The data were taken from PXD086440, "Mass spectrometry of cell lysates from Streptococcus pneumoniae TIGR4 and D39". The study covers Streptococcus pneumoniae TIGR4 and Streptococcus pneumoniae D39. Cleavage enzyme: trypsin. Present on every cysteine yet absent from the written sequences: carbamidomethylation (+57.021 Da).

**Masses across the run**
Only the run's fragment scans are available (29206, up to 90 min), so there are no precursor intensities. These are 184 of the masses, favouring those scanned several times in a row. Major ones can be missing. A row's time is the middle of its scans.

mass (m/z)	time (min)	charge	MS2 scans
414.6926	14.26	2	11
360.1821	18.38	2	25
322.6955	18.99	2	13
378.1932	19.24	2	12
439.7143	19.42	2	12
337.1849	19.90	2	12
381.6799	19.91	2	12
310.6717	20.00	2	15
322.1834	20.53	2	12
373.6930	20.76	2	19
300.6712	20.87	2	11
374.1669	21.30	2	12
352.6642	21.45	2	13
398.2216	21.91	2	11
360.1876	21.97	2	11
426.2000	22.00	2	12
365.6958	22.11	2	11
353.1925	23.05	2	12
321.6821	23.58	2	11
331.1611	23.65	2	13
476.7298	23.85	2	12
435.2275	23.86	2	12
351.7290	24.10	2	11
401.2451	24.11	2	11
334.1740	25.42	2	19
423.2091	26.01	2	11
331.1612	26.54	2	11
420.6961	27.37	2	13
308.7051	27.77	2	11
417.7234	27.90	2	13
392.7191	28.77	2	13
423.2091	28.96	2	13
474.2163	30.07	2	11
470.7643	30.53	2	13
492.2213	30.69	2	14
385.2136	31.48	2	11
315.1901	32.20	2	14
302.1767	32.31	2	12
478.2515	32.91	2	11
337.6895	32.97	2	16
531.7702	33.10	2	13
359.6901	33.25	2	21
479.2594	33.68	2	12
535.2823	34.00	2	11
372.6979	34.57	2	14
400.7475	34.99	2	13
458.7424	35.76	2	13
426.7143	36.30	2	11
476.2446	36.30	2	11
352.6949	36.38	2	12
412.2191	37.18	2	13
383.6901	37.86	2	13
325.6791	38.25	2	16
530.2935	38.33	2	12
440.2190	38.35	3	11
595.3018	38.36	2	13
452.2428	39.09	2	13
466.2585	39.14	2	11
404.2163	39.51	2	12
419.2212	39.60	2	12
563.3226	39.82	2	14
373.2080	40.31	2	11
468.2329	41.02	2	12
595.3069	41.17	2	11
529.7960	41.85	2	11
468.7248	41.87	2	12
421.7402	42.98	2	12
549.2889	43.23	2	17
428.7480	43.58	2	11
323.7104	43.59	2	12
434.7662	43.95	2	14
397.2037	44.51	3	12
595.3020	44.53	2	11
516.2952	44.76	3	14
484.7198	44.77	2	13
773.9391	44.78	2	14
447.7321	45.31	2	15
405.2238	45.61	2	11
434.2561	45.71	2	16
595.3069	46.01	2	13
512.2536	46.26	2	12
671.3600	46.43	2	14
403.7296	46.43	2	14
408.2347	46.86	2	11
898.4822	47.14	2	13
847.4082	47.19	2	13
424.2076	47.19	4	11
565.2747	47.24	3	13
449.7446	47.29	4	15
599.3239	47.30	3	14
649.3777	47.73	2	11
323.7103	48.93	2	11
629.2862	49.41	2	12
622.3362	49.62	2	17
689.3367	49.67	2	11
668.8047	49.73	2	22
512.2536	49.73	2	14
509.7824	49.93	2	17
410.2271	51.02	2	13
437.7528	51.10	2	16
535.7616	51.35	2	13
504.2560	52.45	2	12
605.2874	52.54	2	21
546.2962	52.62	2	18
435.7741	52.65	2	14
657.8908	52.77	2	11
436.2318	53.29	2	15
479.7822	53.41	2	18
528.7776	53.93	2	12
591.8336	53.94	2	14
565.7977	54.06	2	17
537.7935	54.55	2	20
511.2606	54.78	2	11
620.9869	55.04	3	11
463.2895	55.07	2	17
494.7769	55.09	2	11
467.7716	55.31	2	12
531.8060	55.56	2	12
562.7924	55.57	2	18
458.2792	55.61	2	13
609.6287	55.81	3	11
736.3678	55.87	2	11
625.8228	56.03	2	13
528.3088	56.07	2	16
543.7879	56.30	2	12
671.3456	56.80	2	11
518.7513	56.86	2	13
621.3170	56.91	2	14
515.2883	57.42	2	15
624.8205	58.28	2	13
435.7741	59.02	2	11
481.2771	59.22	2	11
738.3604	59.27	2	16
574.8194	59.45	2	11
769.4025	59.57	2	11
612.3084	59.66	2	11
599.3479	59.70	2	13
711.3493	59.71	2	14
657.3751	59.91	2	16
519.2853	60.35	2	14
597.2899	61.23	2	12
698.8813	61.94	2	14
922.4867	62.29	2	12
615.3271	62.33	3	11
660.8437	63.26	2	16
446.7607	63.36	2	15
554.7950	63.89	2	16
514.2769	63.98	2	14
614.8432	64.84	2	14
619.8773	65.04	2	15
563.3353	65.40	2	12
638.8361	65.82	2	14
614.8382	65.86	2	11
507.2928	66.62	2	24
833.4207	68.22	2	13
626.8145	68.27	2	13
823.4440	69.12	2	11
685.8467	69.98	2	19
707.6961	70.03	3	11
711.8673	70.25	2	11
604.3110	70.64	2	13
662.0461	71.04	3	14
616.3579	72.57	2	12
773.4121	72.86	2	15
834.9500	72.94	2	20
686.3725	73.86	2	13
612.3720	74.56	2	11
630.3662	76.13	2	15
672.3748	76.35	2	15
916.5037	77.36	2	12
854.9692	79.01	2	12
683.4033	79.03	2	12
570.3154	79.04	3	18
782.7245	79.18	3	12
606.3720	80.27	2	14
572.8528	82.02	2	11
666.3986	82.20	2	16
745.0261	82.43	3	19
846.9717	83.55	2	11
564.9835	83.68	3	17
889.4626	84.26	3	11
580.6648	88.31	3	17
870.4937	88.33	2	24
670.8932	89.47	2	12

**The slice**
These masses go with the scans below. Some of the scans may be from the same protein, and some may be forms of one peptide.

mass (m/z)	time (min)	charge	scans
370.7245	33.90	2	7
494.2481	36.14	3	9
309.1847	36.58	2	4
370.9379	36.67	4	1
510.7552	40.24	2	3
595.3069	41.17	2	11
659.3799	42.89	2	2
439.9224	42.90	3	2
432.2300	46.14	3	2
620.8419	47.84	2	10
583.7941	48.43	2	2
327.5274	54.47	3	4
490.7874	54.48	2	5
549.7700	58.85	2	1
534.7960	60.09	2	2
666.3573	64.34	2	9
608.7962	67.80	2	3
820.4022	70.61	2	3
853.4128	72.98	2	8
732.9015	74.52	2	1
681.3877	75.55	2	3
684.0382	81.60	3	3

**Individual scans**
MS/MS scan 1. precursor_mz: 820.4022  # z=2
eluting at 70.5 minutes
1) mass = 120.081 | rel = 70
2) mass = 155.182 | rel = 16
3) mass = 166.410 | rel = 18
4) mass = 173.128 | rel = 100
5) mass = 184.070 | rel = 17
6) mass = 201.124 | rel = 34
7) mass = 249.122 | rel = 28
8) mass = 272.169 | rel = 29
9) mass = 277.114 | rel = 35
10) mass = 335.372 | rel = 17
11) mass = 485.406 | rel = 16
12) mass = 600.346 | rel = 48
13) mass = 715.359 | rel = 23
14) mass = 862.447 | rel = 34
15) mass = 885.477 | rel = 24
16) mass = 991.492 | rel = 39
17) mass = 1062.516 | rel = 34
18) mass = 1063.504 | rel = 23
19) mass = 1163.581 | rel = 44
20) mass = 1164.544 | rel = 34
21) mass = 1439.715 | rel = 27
Assignments: 272.169 -> y2 +PR, 600.346 -> y5 +NLT, 862.447 -> y7 +FD, 991.492 -> y8 +E, 1062.516 -> y9 +A, 1163.581 -> y10 +T, 201.124 -> b2 +TV, 173.128 -> a2, 120.081 -> imm. F
Putative IDs:
1. TVFETAEFDNLTPR - 99%

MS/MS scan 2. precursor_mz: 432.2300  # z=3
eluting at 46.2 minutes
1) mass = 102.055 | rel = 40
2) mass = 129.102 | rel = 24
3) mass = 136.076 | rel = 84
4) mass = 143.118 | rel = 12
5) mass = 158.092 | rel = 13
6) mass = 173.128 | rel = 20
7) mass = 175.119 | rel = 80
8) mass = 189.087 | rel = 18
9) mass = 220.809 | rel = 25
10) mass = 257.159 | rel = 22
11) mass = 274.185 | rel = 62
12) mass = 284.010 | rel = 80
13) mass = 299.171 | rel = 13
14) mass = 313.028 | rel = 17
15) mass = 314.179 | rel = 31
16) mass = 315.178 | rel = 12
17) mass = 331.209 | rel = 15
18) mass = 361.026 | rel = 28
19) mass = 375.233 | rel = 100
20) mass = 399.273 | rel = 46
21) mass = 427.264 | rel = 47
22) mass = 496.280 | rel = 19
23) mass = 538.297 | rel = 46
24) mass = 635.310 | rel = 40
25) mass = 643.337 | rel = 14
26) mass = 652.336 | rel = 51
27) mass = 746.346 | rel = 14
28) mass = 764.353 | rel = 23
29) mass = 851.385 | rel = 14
Assignments: 175.119 -> y1 +R, 274.185 -> y2 +V, 375.233 -> y3 +T, 538.297 -> y4 +Y, 652.336 -> y5 +N, 257.159 -> b3 +KGA, 314.179 -> b4 +G, 427.264 -> b5 +I, 643.337 -> b7 +SE, 158.092 -> y1-NH3, 635.310 -> y5-NH3, 764.353 -> y6-NH3, 851.385 -> y7-NH3, 496.280 -> b6-H2O, 299.171 -> int. GAGI, 102.055 -> imm. E, 136.076 -> imm. Y
Putative IDs:
1. KGAGISENYTVR - 99%

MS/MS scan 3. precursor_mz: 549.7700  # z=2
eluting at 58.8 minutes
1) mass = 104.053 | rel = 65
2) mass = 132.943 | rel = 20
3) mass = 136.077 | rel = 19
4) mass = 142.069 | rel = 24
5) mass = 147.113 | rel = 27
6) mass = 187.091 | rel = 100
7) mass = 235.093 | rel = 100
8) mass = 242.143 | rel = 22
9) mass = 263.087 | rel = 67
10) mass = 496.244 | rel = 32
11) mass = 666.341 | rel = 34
Assignments: 147.113 -> y1 +K, 496.244 -> y4 +YAD, 666.341 -> y6 +GL, 263.087 -> b2 +MM, 235.093 -> a2, 104.053 -> imm. M, 136.077 -> imm. Y
Putative IDs:
1. MMVAGLYADK - 90%

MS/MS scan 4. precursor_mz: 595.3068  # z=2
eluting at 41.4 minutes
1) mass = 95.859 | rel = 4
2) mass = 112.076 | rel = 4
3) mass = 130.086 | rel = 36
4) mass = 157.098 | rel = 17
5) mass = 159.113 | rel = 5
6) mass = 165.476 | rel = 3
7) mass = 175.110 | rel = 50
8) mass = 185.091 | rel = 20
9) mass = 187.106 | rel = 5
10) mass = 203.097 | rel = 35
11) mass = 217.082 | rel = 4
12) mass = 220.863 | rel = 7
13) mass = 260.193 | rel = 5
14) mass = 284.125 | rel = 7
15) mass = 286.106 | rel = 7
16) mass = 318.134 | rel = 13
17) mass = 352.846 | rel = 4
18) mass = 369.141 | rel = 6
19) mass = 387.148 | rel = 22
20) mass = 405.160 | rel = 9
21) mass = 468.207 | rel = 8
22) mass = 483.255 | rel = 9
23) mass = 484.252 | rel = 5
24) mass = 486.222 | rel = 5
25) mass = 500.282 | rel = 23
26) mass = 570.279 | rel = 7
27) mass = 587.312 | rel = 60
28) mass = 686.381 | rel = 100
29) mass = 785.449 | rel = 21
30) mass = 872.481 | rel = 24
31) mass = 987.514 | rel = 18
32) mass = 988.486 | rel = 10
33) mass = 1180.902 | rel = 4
Assignments: 500.282 -> y4, 587.312 -> y5 +S, 686.381 -> y6 +V, 785.449 -> y7 +V, 872.481 -> y8 +S, 987.514 -> y9 +D, 405.160 -> b4, 483.255 -> y4-NH3, 185.091 -> b2-H2O, 387.148 -> b4-H2O, 486.222 -> b5-H2O, 159.113 -> int. SV-CO, 187.106 -> int. SV, 217.082 -> int. TD
Putative IDs:
1. TTDSVVSPVER - 99%

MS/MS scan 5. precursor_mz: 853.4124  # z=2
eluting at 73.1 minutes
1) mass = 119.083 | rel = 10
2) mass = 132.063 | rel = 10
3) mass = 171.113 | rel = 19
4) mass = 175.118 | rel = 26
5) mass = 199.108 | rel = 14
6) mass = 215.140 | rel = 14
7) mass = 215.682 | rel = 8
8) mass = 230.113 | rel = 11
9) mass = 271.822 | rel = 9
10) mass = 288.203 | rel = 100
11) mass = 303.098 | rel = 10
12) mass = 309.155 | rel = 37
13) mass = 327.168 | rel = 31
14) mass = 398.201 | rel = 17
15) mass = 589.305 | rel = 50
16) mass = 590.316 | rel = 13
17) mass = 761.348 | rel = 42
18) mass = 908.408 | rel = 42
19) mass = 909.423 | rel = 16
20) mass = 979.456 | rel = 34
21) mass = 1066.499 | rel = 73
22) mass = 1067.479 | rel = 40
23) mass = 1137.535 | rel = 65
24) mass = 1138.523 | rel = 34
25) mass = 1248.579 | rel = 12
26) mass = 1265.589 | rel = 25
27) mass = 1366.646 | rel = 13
Assignments: 175.118 -> y1 +R, 288.203 -> y2 +L, 589.305 -> y4 +WD, 761.348 -> y6 +GD, 908.408 -> y7 +F, 979.456 -> y8 +A, 1066.499 -> y9 +S, 1137.535 -> y10 +A, 1265.589 -> y11 +Q, 1366.646 -> y12 +T, 1248.579 -> y11-NH3, 215.140 -> a2, 171.113 -> int. PT-CO, 199.108 -> int. PT, 230.113 -> int. TQ, 309.155 -> int. PTQ-H2O, 327.168 -> int. PTQ, 398.201 -> int. PTQA
Putative IDs:
1. LEPTQASAFGDWDLR - 99%

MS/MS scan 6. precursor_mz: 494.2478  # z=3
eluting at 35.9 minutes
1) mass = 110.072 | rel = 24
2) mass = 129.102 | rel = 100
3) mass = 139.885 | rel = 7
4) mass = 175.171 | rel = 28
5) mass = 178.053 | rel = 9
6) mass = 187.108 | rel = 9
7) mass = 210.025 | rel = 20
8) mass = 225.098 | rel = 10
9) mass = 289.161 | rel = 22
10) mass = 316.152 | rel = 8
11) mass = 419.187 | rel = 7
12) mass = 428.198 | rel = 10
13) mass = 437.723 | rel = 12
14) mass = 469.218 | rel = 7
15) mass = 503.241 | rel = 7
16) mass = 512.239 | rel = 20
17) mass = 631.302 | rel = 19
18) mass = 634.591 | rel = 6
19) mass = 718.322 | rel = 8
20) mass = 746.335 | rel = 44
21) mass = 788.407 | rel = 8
Assignments: 631.302 -> y5, 316.152 -> y5++, 718.322 -> y6 +S, 428.198 -> y7++ +H, 512.239 -> y9++ +PA, 419.187 -> y7-H2O++, 503.241 -> y9-H2O++, 110.072 -> imm. H
Putative IDs:
1. ETVKPAHSHGFDR - 90%

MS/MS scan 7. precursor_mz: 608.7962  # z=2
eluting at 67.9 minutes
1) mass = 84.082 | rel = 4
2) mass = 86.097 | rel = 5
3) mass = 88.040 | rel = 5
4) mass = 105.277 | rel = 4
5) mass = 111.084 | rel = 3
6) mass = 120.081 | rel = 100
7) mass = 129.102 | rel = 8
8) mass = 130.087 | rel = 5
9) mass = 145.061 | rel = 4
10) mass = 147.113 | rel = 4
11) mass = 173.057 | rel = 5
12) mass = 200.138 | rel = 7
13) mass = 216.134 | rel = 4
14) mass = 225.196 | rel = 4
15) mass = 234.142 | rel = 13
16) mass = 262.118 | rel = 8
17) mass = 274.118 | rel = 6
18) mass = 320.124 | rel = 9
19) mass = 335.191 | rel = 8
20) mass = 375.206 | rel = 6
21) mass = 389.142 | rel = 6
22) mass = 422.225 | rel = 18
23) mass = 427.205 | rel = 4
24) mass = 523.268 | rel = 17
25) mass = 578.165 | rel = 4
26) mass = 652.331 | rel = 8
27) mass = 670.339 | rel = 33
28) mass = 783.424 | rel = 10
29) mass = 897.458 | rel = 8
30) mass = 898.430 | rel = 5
Assignments: 147.113 -> y1 +K, 234.142 -> y2 +S, 335.191 -> y3 +T, 422.225 -> y4 +S, 523.268 -> y5 +T, 670.339 -> y6 +F, 783.424 -> y7 +L, 897.458 -> y8 +N, 173.057 -> b2 +DG, 320.124 -> b3 +F, 129.102 -> y1-H2O, 130.087 -> y1-NH3, 216.134 -> y2-H2O, 652.331 -> y6-H2O, 88.040 -> a1, 145.061 -> a2, 262.118 -> int. FN, 84.082 -> imm. K-NH3, 86.097 -> imm. L/I, 120.081 -> imm. F
Putative IDs:
1. DGFNLFTSTSK - 99%

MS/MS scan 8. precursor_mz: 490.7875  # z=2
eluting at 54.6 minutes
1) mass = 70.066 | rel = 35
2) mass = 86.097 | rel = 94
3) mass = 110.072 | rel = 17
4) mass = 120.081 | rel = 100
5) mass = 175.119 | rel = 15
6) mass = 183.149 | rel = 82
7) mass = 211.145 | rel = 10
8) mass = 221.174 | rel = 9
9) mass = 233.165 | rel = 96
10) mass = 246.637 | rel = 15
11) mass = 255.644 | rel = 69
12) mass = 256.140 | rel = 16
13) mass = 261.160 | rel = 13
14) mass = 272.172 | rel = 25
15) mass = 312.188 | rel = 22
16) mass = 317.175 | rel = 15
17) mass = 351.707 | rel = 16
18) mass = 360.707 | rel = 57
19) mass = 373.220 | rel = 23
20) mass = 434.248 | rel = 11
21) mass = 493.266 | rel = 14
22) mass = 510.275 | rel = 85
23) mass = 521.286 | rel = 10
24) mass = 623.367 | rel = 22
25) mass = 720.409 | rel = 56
Assignments: 175.119 -> y1 +R, 272.172 -> y2 +P, 373.220 -> y3 +T, 510.275 -> y4 +H, 255.644 -> y4++, 623.367 -> y5 +I, 312.188 -> y5++, 720.409 -> y6 +P, 360.707 -> y6++, 434.248 -> y7++ +F, 261.160 -> b2 +IF, 246.637 -> y4-H2O++, 351.707 -> y6-H2O++, 233.165 -> a2, 183.149 -> int. PI-CO, 211.145 -> int. PI, 70.066 -> imm. P, 86.097 -> imm. L/I, 110.072 -> imm. H, 120.081 -> imm. F
Putative IDs:
1. IFPIHTPR - 99%

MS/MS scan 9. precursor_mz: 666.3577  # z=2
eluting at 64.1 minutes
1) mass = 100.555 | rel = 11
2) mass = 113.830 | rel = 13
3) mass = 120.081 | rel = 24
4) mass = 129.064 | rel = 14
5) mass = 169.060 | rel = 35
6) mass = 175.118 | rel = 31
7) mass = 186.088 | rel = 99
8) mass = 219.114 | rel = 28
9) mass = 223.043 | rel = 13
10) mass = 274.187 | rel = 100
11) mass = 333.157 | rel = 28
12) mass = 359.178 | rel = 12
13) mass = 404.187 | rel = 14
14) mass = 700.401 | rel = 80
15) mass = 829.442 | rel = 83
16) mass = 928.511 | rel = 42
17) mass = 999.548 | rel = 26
Assignments: 175.118 -> y1 +R, 700.401 -> y6, 829.442 -> y7 +E, 928.511 -> y8 +V, 999.548 -> y9 +A, 186.088 -> b2 +GQ, 333.157 -> b3 +F, 404.187 -> b4 +A, 169.060 -> b2-NH3, 120.081 -> imm. F
Putative IDs:
1. GQFAVEGINQLR - 99%

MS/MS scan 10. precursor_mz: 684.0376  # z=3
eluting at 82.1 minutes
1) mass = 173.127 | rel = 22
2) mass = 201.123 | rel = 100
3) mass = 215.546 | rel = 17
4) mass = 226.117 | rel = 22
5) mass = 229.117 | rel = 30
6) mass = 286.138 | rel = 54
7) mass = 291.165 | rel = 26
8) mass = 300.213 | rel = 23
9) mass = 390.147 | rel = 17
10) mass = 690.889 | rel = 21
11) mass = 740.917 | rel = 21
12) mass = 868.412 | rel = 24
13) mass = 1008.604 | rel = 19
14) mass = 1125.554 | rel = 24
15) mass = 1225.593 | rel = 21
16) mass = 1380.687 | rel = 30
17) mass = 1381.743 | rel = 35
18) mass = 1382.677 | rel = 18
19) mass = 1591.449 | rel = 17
Assignments: 291.165 -> y3 +GSK, 868.412 -> y8, 1125.554 -> y10 +TR, 229.117 -> b2 +DL, 286.138 -> b3 +G, 201.123 -> a2
Putative IDs:
1. DLGALTVGVVTRPFGFEGSK - 90%

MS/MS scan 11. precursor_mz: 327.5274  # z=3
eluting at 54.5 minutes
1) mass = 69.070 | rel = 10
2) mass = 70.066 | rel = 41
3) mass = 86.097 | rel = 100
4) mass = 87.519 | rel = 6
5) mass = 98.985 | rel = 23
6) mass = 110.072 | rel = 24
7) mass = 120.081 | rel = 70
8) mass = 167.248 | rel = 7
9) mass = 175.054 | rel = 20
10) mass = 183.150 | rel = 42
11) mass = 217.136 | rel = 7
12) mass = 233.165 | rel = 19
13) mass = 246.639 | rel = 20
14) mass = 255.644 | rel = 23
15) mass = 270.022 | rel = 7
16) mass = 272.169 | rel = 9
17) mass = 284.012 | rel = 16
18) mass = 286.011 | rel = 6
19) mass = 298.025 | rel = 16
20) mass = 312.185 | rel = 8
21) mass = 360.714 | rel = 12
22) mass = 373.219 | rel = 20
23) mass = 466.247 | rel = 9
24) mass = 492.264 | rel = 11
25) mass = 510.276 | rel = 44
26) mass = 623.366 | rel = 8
Same neutral mass as scan 8, in a different charge state and at about the same time. The peaks in common include that scan's y2, y3, y4, y4++, y5, y5++ and y6++.
Assignments: 272.169 -> y2 +PR, 373.219 -> y3 +T, 510.276 -> y4 +H, 255.644 -> y4++, 623.366 -> y5 +I, 312.185 -> y5++, 360.714 -> y6++ +P, 492.264 -> y4-H2O, 246.639 -> y4-H2O++, 233.165 -> a2, 70.066 -> imm. P, 86.097 -> imm. L/I, 110.072 -> imm. H, 120.081 -> imm. F
Putative IDs:
1. IFPIHTPR - 99%

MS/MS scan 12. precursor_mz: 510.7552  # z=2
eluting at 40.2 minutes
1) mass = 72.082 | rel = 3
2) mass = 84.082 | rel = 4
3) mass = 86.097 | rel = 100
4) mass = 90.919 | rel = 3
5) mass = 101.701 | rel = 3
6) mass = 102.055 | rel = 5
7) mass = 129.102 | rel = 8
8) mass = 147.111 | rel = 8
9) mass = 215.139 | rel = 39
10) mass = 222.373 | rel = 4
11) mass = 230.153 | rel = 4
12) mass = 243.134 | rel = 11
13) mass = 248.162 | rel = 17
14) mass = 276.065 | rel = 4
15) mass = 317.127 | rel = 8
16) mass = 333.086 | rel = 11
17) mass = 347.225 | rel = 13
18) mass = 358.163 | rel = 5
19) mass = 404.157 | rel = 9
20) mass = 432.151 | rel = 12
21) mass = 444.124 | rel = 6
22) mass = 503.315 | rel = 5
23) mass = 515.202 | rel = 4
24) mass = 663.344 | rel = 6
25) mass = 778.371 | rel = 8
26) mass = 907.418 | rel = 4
Assignments: 147.111 -> y1 +K, 248.162 -> y2 +T, 347.225 -> y3 +V, 503.315 -> y5 +GV, 663.344 -> y6 +C, 778.371 -> y7 +D, 907.418 -> y8 +E, 243.134 -> b2 +IE, 358.163 -> b3 +D, 129.102 -> y1-H2O, 230.153 -> y2-H2O, 215.139 -> a2, 276.065 -> int. DC, 317.127 -> int. CGV, 333.086 -> int. DCG, 432.151 -> int. DCGV, 72.082 -> imm. V, 86.097 -> imm. L/I, 102.055 -> imm. E
Putative IDs:
1. IEDCGVVTK - 99%

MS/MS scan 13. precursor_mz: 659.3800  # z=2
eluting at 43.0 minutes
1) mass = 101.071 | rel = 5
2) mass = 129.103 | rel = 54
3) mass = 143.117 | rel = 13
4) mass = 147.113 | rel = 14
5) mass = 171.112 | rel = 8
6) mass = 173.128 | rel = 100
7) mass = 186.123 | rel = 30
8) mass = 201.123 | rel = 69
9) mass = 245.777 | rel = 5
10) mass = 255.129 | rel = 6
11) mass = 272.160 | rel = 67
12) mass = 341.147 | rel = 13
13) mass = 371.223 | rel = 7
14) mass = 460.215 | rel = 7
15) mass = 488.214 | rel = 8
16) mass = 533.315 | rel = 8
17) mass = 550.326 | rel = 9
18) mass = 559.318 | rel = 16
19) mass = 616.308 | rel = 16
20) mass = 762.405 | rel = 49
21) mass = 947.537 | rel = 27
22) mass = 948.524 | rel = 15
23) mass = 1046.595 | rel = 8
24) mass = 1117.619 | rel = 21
Assignments: 147.113 -> y1 +K, 550.326 -> y4 +QFK, 762.405 -> y6 +PD, 947.537 -> y8 +GK, 1046.595 -> y9 +V, 1117.619 -> y10 +A, 559.318 -> y10++, 201.123 -> b2 +TV, 272.160 -> b3 +A, 371.223 -> b4 +V, 129.103 -> y1-H2O, 533.315 -> y4-NH3, 173.128 -> a2, 143.117 -> int. VA-CO, 171.112 -> int. VA, 186.123 -> int. GK, 488.214 -> int. PDQF, 616.308 -> int. PDQFK, 101.071 -> imm. Q
Putative IDs:
1. TVAVGKPDQFKK - 99%

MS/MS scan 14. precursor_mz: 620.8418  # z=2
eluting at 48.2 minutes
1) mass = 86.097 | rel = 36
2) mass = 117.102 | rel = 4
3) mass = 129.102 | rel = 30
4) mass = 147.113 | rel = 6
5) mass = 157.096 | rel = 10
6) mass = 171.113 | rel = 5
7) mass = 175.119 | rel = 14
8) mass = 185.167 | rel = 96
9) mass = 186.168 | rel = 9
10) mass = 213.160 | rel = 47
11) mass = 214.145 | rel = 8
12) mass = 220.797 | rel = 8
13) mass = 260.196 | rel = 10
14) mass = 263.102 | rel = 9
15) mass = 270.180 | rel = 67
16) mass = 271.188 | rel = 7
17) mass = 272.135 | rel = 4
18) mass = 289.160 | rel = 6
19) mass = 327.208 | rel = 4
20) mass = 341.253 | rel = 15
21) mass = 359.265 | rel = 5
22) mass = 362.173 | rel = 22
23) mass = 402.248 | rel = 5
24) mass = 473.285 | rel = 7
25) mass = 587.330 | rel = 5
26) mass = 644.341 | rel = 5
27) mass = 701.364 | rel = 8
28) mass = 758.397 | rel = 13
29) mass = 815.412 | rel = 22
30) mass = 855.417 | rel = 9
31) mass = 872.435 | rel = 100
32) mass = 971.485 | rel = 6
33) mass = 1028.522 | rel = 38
Assignments: 175.119 -> y1 +R, 289.160 -> y2 +N, 402.248 -> y3 +I, 473.285 -> y4 +A, 587.330 -> y5 +N, 644.341 -> y6 +G, 701.364 -> y7 +G, 758.397 -> y8 +G, 815.412 -> y9 +G, 872.435 -> y10 +G, 971.485 -> y11 +V, 1028.522 -> y12 +G, 213.160 -> b2 +VI, 270.180 -> b3 +G, 272.135 -> y2-NH3, 855.417 -> y10-NH3, 185.167 -> a2, 129.102 -> int. GV-CO, 157.096 -> int. GV, 171.113 -> int. IG, 86.097 -> imm. L/I
Putative IDs:
1. VIGVGGGGGNAINR - 99%

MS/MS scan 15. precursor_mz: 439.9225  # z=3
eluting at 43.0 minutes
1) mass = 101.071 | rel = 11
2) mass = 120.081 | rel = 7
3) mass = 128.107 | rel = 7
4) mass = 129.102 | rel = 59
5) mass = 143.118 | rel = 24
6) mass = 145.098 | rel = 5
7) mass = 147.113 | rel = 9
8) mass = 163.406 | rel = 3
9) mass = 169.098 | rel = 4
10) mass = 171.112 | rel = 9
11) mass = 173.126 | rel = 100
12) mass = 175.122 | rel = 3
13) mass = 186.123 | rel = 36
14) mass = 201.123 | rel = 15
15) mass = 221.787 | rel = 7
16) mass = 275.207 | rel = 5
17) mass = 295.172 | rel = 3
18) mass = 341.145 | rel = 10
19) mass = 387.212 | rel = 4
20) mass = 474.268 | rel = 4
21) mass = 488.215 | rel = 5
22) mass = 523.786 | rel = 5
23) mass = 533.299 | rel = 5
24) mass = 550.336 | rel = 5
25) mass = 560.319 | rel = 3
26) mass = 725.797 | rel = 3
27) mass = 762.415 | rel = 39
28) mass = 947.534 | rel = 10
The same neutral mass as scan 13, at another charge and at about the same time. Recurring here: that scan's b2, y1, y4, y6 and y8.
Assignments: 147.113 -> y1 +K, 275.207 -> y2 +K, 550.336 -> y4 +QF, 762.415 -> y6 +PD, 947.534 -> y8 +GK, 474.268 -> y8++, 201.123 -> b2 +TV, 129.102 -> y1-H2O, 533.299 -> y4-NH3, 173.126 -> a2, 143.118 -> int. VA-CO, 171.112 -> int. VA, 186.123 -> int. GK, 341.145 -> int. PDQ, 488.215 -> int. PDQF, 101.071 -> imm. Q, 120.081 -> imm. F
Putative IDs:
1. TVAVGKPDQFKK - 99%

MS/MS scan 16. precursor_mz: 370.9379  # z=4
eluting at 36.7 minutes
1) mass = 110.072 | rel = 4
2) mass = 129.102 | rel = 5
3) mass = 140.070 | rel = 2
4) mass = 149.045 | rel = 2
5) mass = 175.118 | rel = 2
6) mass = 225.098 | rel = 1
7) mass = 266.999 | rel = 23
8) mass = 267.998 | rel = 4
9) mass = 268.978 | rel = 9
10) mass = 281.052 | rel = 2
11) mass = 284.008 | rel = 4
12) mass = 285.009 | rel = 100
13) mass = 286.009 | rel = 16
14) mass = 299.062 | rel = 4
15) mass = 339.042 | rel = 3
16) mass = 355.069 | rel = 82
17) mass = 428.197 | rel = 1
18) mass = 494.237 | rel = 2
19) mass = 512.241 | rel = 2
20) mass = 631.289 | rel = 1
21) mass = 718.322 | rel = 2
Same neutral mass as scan 6, at another charge. Recurring here: scan 6's y5, y6, y7++ and y9++.
Assignments: 175.118 -> y1 +R, 494.237 -> y4 +GFD, 631.289 -> y5 +H, 718.322 -> y6 +S, 428.197 -> y7++ +H, 512.241 -> y9++ +PA, 110.072 -> imm. H
Putative IDs:
1. ETVKPAHSHGFDR - 90%

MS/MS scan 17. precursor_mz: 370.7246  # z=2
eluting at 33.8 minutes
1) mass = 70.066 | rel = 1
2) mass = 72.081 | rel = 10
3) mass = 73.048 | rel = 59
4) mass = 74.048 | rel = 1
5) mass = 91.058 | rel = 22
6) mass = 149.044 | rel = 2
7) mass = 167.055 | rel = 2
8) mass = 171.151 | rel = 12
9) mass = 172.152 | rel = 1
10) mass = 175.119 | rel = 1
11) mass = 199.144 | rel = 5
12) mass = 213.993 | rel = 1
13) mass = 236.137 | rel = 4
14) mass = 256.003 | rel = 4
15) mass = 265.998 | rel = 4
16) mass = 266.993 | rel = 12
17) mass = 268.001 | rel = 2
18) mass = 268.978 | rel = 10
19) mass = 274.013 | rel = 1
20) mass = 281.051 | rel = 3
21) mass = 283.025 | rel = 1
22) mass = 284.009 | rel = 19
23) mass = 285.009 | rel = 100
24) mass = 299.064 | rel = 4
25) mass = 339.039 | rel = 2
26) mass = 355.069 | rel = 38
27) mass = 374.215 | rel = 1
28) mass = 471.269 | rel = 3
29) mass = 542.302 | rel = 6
Assignments: 175.119 -> y1 +R, 374.215 -> y3 +QA, 471.269 -> y4 +P, 236.137 -> y4++, 542.302 -> y5 +A, 199.144 -> b2 +VV, 171.151 -> a2, 70.066 -> imm. P, 72.081 -> imm. V, 172.152 -> a2 M+1
Putative IDs:
1. VVAPQAR - 90%

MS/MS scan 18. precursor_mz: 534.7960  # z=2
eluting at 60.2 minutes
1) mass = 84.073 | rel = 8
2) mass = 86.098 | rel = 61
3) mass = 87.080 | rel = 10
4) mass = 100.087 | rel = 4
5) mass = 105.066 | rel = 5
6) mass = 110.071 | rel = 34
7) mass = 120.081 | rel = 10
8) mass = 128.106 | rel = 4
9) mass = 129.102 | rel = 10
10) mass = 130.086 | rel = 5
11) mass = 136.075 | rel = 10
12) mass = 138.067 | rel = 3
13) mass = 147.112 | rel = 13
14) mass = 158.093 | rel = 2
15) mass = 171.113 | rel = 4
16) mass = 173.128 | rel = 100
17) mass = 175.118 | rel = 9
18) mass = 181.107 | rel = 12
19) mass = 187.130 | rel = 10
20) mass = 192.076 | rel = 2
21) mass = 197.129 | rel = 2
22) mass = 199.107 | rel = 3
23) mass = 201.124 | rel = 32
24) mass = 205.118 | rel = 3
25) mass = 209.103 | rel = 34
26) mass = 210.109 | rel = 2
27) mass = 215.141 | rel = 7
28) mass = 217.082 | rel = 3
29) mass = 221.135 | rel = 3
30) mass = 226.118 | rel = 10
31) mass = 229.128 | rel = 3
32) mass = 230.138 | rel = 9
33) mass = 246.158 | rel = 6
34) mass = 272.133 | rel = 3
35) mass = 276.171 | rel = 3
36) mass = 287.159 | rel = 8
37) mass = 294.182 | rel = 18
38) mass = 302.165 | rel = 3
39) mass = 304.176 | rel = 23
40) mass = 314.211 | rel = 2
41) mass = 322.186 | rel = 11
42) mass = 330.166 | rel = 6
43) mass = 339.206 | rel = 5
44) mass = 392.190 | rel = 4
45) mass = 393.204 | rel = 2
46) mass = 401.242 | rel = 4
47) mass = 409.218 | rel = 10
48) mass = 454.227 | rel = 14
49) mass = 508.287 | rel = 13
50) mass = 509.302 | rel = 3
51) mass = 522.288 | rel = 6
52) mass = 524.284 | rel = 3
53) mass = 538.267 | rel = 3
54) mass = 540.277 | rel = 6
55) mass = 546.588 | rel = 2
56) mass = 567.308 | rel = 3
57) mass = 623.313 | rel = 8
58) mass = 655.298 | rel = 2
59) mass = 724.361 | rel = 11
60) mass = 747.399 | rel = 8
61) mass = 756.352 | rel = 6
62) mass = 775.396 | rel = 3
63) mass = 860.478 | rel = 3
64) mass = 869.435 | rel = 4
Assignments: 147.112 -> y1 +K, 294.182 -> y2 +F, 522.288 -> y4 +LD, 747.399 -> y6 +PQ, 860.478 -> y7 +L, 209.103 -> b2 +HA, 322.186 -> b3 +L, 775.396 -> b7, 129.102 -> y1-H2O, 130.086 -> y1-NH3, 276.171 -> y2-H2O, 304.176 -> b3-H2O, 181.107 -> a2, 454.227 -> int. PQLD, 86.098 -> imm. L/I, 110.071 -> imm. H, 120.081 -> imm. F, 210.109 -> b2 M+1
Putative IDs:
1. HALPQLDFK - 99%

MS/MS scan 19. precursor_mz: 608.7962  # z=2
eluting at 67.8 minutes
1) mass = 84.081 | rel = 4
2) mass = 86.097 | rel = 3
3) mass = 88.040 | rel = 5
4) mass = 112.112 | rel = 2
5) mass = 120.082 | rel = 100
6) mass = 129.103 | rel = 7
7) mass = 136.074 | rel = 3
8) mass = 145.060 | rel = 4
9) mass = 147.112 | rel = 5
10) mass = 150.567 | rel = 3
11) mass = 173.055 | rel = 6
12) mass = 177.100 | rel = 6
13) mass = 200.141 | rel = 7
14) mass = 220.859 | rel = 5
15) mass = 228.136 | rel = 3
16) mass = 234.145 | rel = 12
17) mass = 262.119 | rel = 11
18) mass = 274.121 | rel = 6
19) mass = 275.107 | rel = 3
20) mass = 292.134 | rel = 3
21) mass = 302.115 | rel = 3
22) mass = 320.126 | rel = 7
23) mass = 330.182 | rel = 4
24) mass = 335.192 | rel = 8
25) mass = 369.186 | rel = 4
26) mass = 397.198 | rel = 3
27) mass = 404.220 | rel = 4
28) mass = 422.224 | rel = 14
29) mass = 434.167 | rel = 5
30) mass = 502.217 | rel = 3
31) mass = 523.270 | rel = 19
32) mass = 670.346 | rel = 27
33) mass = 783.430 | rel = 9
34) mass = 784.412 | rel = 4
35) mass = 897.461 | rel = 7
Same precursor as scan 7 and at about the same time. Recurring here: scan 7's y1, y2, y3, y4, y5, y6, y7 and y8.
Assignments: 147.112 -> y1 +K, 234.145 -> y2 +S, 335.192 -> y3 +T, 422.224 -> y4 +S, 523.270 -> y5 +T, 670.346 -> y6 +F, 783.430 -> y7 +L, 897.461 -> y8 +N, 173.055 -> b2 +DG, 320.126 -> b3 +F, 434.167 -> b4 +N, 129.103 -> y1-H2O, 404.220 -> y4-H2O, 302.115 -> b3-H2O, 88.040 -> a1, 145.060 -> a2, 292.134 -> a3, 200.141 -> int. NL-CO, 228.136 -> int. NL, 262.119 -> int. FN, 84.081 -> imm. K-NH3, 86.097 -> imm. L/I, 120.082 -> imm. F
Putative IDs:
1. DGFNLFTSTSK - 99%

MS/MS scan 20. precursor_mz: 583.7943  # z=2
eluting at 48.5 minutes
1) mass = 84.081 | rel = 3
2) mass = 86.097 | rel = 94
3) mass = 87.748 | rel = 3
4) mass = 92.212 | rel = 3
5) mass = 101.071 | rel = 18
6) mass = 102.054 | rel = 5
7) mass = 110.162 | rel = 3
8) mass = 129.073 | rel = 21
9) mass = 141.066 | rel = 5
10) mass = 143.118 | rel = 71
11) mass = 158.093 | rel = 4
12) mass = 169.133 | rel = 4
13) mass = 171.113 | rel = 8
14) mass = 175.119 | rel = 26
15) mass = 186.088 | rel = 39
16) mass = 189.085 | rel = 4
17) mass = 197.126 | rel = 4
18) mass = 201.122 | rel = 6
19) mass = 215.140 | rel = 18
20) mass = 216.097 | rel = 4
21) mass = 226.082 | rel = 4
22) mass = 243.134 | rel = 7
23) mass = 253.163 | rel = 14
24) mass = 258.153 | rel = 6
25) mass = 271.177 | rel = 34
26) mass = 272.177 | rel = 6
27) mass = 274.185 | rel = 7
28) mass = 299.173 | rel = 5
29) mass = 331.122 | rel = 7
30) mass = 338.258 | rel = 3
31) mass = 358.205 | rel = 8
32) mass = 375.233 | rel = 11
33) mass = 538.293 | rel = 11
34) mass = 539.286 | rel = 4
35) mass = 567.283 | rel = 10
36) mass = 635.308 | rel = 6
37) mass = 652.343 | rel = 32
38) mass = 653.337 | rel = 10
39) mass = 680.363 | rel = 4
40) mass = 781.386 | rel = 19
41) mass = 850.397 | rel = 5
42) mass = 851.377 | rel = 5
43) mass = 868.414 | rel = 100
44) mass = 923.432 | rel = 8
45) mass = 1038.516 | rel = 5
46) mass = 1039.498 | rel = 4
Relative to scan 2, this peptide measures about 128.09 Da lighter. The peaks in common include that scan's y1, y2, y3, y4 and y5. Shifted by that mass: scan 2's b4 to 186.088 (b3 here), b5 to 299.173 (b4 here).
Assignments: 175.119 -> y1 +R, 274.185 -> y2 +V, 375.233 -> y3 +T, 538.293 -> y4 +Y, 652.343 -> y5 +N, 781.386 -> y6 +E, 868.414 -> y7 +S, 1038.516 -> y9 +GI, 186.088 -> b3 +GAG, 299.173 -> b4 +I, 358.205 -> y3-NH3, 635.308 -> y5-NH3, 850.397 -> y7-H2O, 851.377 -> y7-NH3, 101.071 -> a2, 158.093 -> a3, 271.177 -> a4, 143.118 -> int. GI-CO, 171.113 -> int. GI, 201.122 -> int. IS, 331.122 -> int. SEN, 86.097 -> imm. L/I, 102.054 -> imm. E
Putative IDs:
1. GAGISENYTVR - 99%

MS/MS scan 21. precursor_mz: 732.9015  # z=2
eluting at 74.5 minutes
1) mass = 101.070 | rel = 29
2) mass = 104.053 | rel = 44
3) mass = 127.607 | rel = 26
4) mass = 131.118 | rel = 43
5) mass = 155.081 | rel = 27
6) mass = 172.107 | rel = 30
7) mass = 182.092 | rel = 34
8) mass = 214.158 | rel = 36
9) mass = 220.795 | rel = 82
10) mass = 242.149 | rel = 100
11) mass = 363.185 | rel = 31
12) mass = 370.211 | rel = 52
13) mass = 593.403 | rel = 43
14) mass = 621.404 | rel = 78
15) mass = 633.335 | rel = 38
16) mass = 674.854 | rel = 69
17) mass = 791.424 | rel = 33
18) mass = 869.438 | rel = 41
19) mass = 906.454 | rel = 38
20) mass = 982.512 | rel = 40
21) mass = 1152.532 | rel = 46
Assignments: 363.185 -> y3 +SEK, 869.438 -> y7, 982.512 -> y8 +L, 242.149 -> b2 +LQ, 370.211 -> b3 +Q, 214.158 -> a2, 101.070 -> imm. Q
Putative IDs:
1. LQQILTYLESEK - 90%

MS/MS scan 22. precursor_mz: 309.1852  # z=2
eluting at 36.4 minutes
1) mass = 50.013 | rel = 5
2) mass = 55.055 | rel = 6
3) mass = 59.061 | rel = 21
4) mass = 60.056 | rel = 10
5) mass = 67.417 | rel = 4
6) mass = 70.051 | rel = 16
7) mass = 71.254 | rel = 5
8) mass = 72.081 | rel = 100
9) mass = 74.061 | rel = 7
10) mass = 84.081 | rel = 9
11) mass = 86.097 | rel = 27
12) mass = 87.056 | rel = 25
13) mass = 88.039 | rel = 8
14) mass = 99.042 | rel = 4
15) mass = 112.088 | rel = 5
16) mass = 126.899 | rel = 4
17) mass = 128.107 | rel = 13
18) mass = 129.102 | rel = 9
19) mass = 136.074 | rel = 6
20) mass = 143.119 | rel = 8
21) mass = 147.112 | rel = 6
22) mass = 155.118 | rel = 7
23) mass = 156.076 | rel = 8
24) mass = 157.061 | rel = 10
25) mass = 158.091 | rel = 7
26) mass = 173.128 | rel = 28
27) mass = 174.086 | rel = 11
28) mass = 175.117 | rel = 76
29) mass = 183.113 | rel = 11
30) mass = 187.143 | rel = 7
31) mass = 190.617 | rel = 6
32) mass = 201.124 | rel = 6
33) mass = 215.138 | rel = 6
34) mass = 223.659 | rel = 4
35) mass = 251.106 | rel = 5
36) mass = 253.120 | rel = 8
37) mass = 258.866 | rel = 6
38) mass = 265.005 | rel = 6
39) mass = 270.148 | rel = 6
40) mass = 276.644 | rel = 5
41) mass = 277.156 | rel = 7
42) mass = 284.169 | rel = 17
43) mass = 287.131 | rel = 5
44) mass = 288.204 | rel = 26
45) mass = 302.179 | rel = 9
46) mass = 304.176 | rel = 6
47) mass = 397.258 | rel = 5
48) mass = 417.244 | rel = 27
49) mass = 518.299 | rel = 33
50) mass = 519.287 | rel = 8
Assignments: none
Putative IDs: unassigned

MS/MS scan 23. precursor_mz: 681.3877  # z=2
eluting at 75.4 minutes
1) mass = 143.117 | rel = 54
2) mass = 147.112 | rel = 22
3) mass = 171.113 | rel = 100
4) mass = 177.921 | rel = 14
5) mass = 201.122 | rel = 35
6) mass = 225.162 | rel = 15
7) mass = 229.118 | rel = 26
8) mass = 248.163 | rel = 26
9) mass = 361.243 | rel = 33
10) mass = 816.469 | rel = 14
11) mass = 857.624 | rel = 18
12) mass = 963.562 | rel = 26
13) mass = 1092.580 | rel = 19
Assignments: 147.112 -> y1 +K, 248.163 -> y2 +T, 361.243 -> y3 +L, 816.469 -> y7, 963.562 -> y8 +F, 1092.580 -> y9 +E, 171.113 -> b2 +VA, 143.117 -> a2, 201.122 -> int. VE-CO, 229.118 -> int. VE
Putative IDs:
1. VAVEFDNLILTK - 99%

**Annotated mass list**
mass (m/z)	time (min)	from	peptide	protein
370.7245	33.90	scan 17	VVAPQAR	ftsZ
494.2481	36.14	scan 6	ETVKPAHSHGFDR	ftsZ
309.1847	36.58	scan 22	unknown	-
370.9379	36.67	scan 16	ETVKPAHSHGFDR	ftsZ
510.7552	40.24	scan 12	IEDCGVVTK	pepQ
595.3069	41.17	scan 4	TTDSVVSPVER	ftsZ
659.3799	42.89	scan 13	TVAVGKPDQFKK	pepQ
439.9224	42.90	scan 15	TVAVGKPDQFKK	pepQ
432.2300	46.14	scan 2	KGAGISENYTVR	rplS
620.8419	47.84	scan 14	VIGVGGGGGNAINR	ftsZ
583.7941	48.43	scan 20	GAGISENYTVR	rplS
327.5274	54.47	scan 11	IFPIHTPR	rplS
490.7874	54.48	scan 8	IFPIHTPR	rplS
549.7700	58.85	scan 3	MMVAGLYADK	a variant or close relative of pepQ
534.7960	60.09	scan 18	HALPQLDFK	pepQ
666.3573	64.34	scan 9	GQFAVEGINQLR	ftsZ
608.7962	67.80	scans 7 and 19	DGFNLFTSTSK	a variant or close relative of pepQ
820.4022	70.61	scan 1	TVFETAEFDNLTPR	pepQ
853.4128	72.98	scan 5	LEPTQASAFGDWDLR	ftsZ
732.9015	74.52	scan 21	LQQILTYLESEK	pepQ
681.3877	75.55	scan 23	VAVEFDNLILTK	pepQ
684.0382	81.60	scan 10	DLGALTVGVVTRPFGFEGSK	ftsZ

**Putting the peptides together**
- Scans 1, 3, 7, 12, 13, 15, 18, 19, 21 and 23: 8 peptides of Proline dipeptidase PepQ (pepQ, A0A0H2ZNZ1) or of its close relatives.
- Scans 2, 8, 11 and 20: 3 peptides of Large ribosomal subunit protein bL19 (rplS, Q04K32). These scans cover residues 51-62 and 73-80 of its 115 residues.
- Scans 4, 5, 6, 9, 10, 14, 16 and 17: 7 peptides of Cell division protein FtsZ (ftsZ, A0A0H2ZNE0). These scans cover residues 17-30, 124-143, 145-156, 324-330, 337-349, 367-381 and 388-398 of its 419 residues.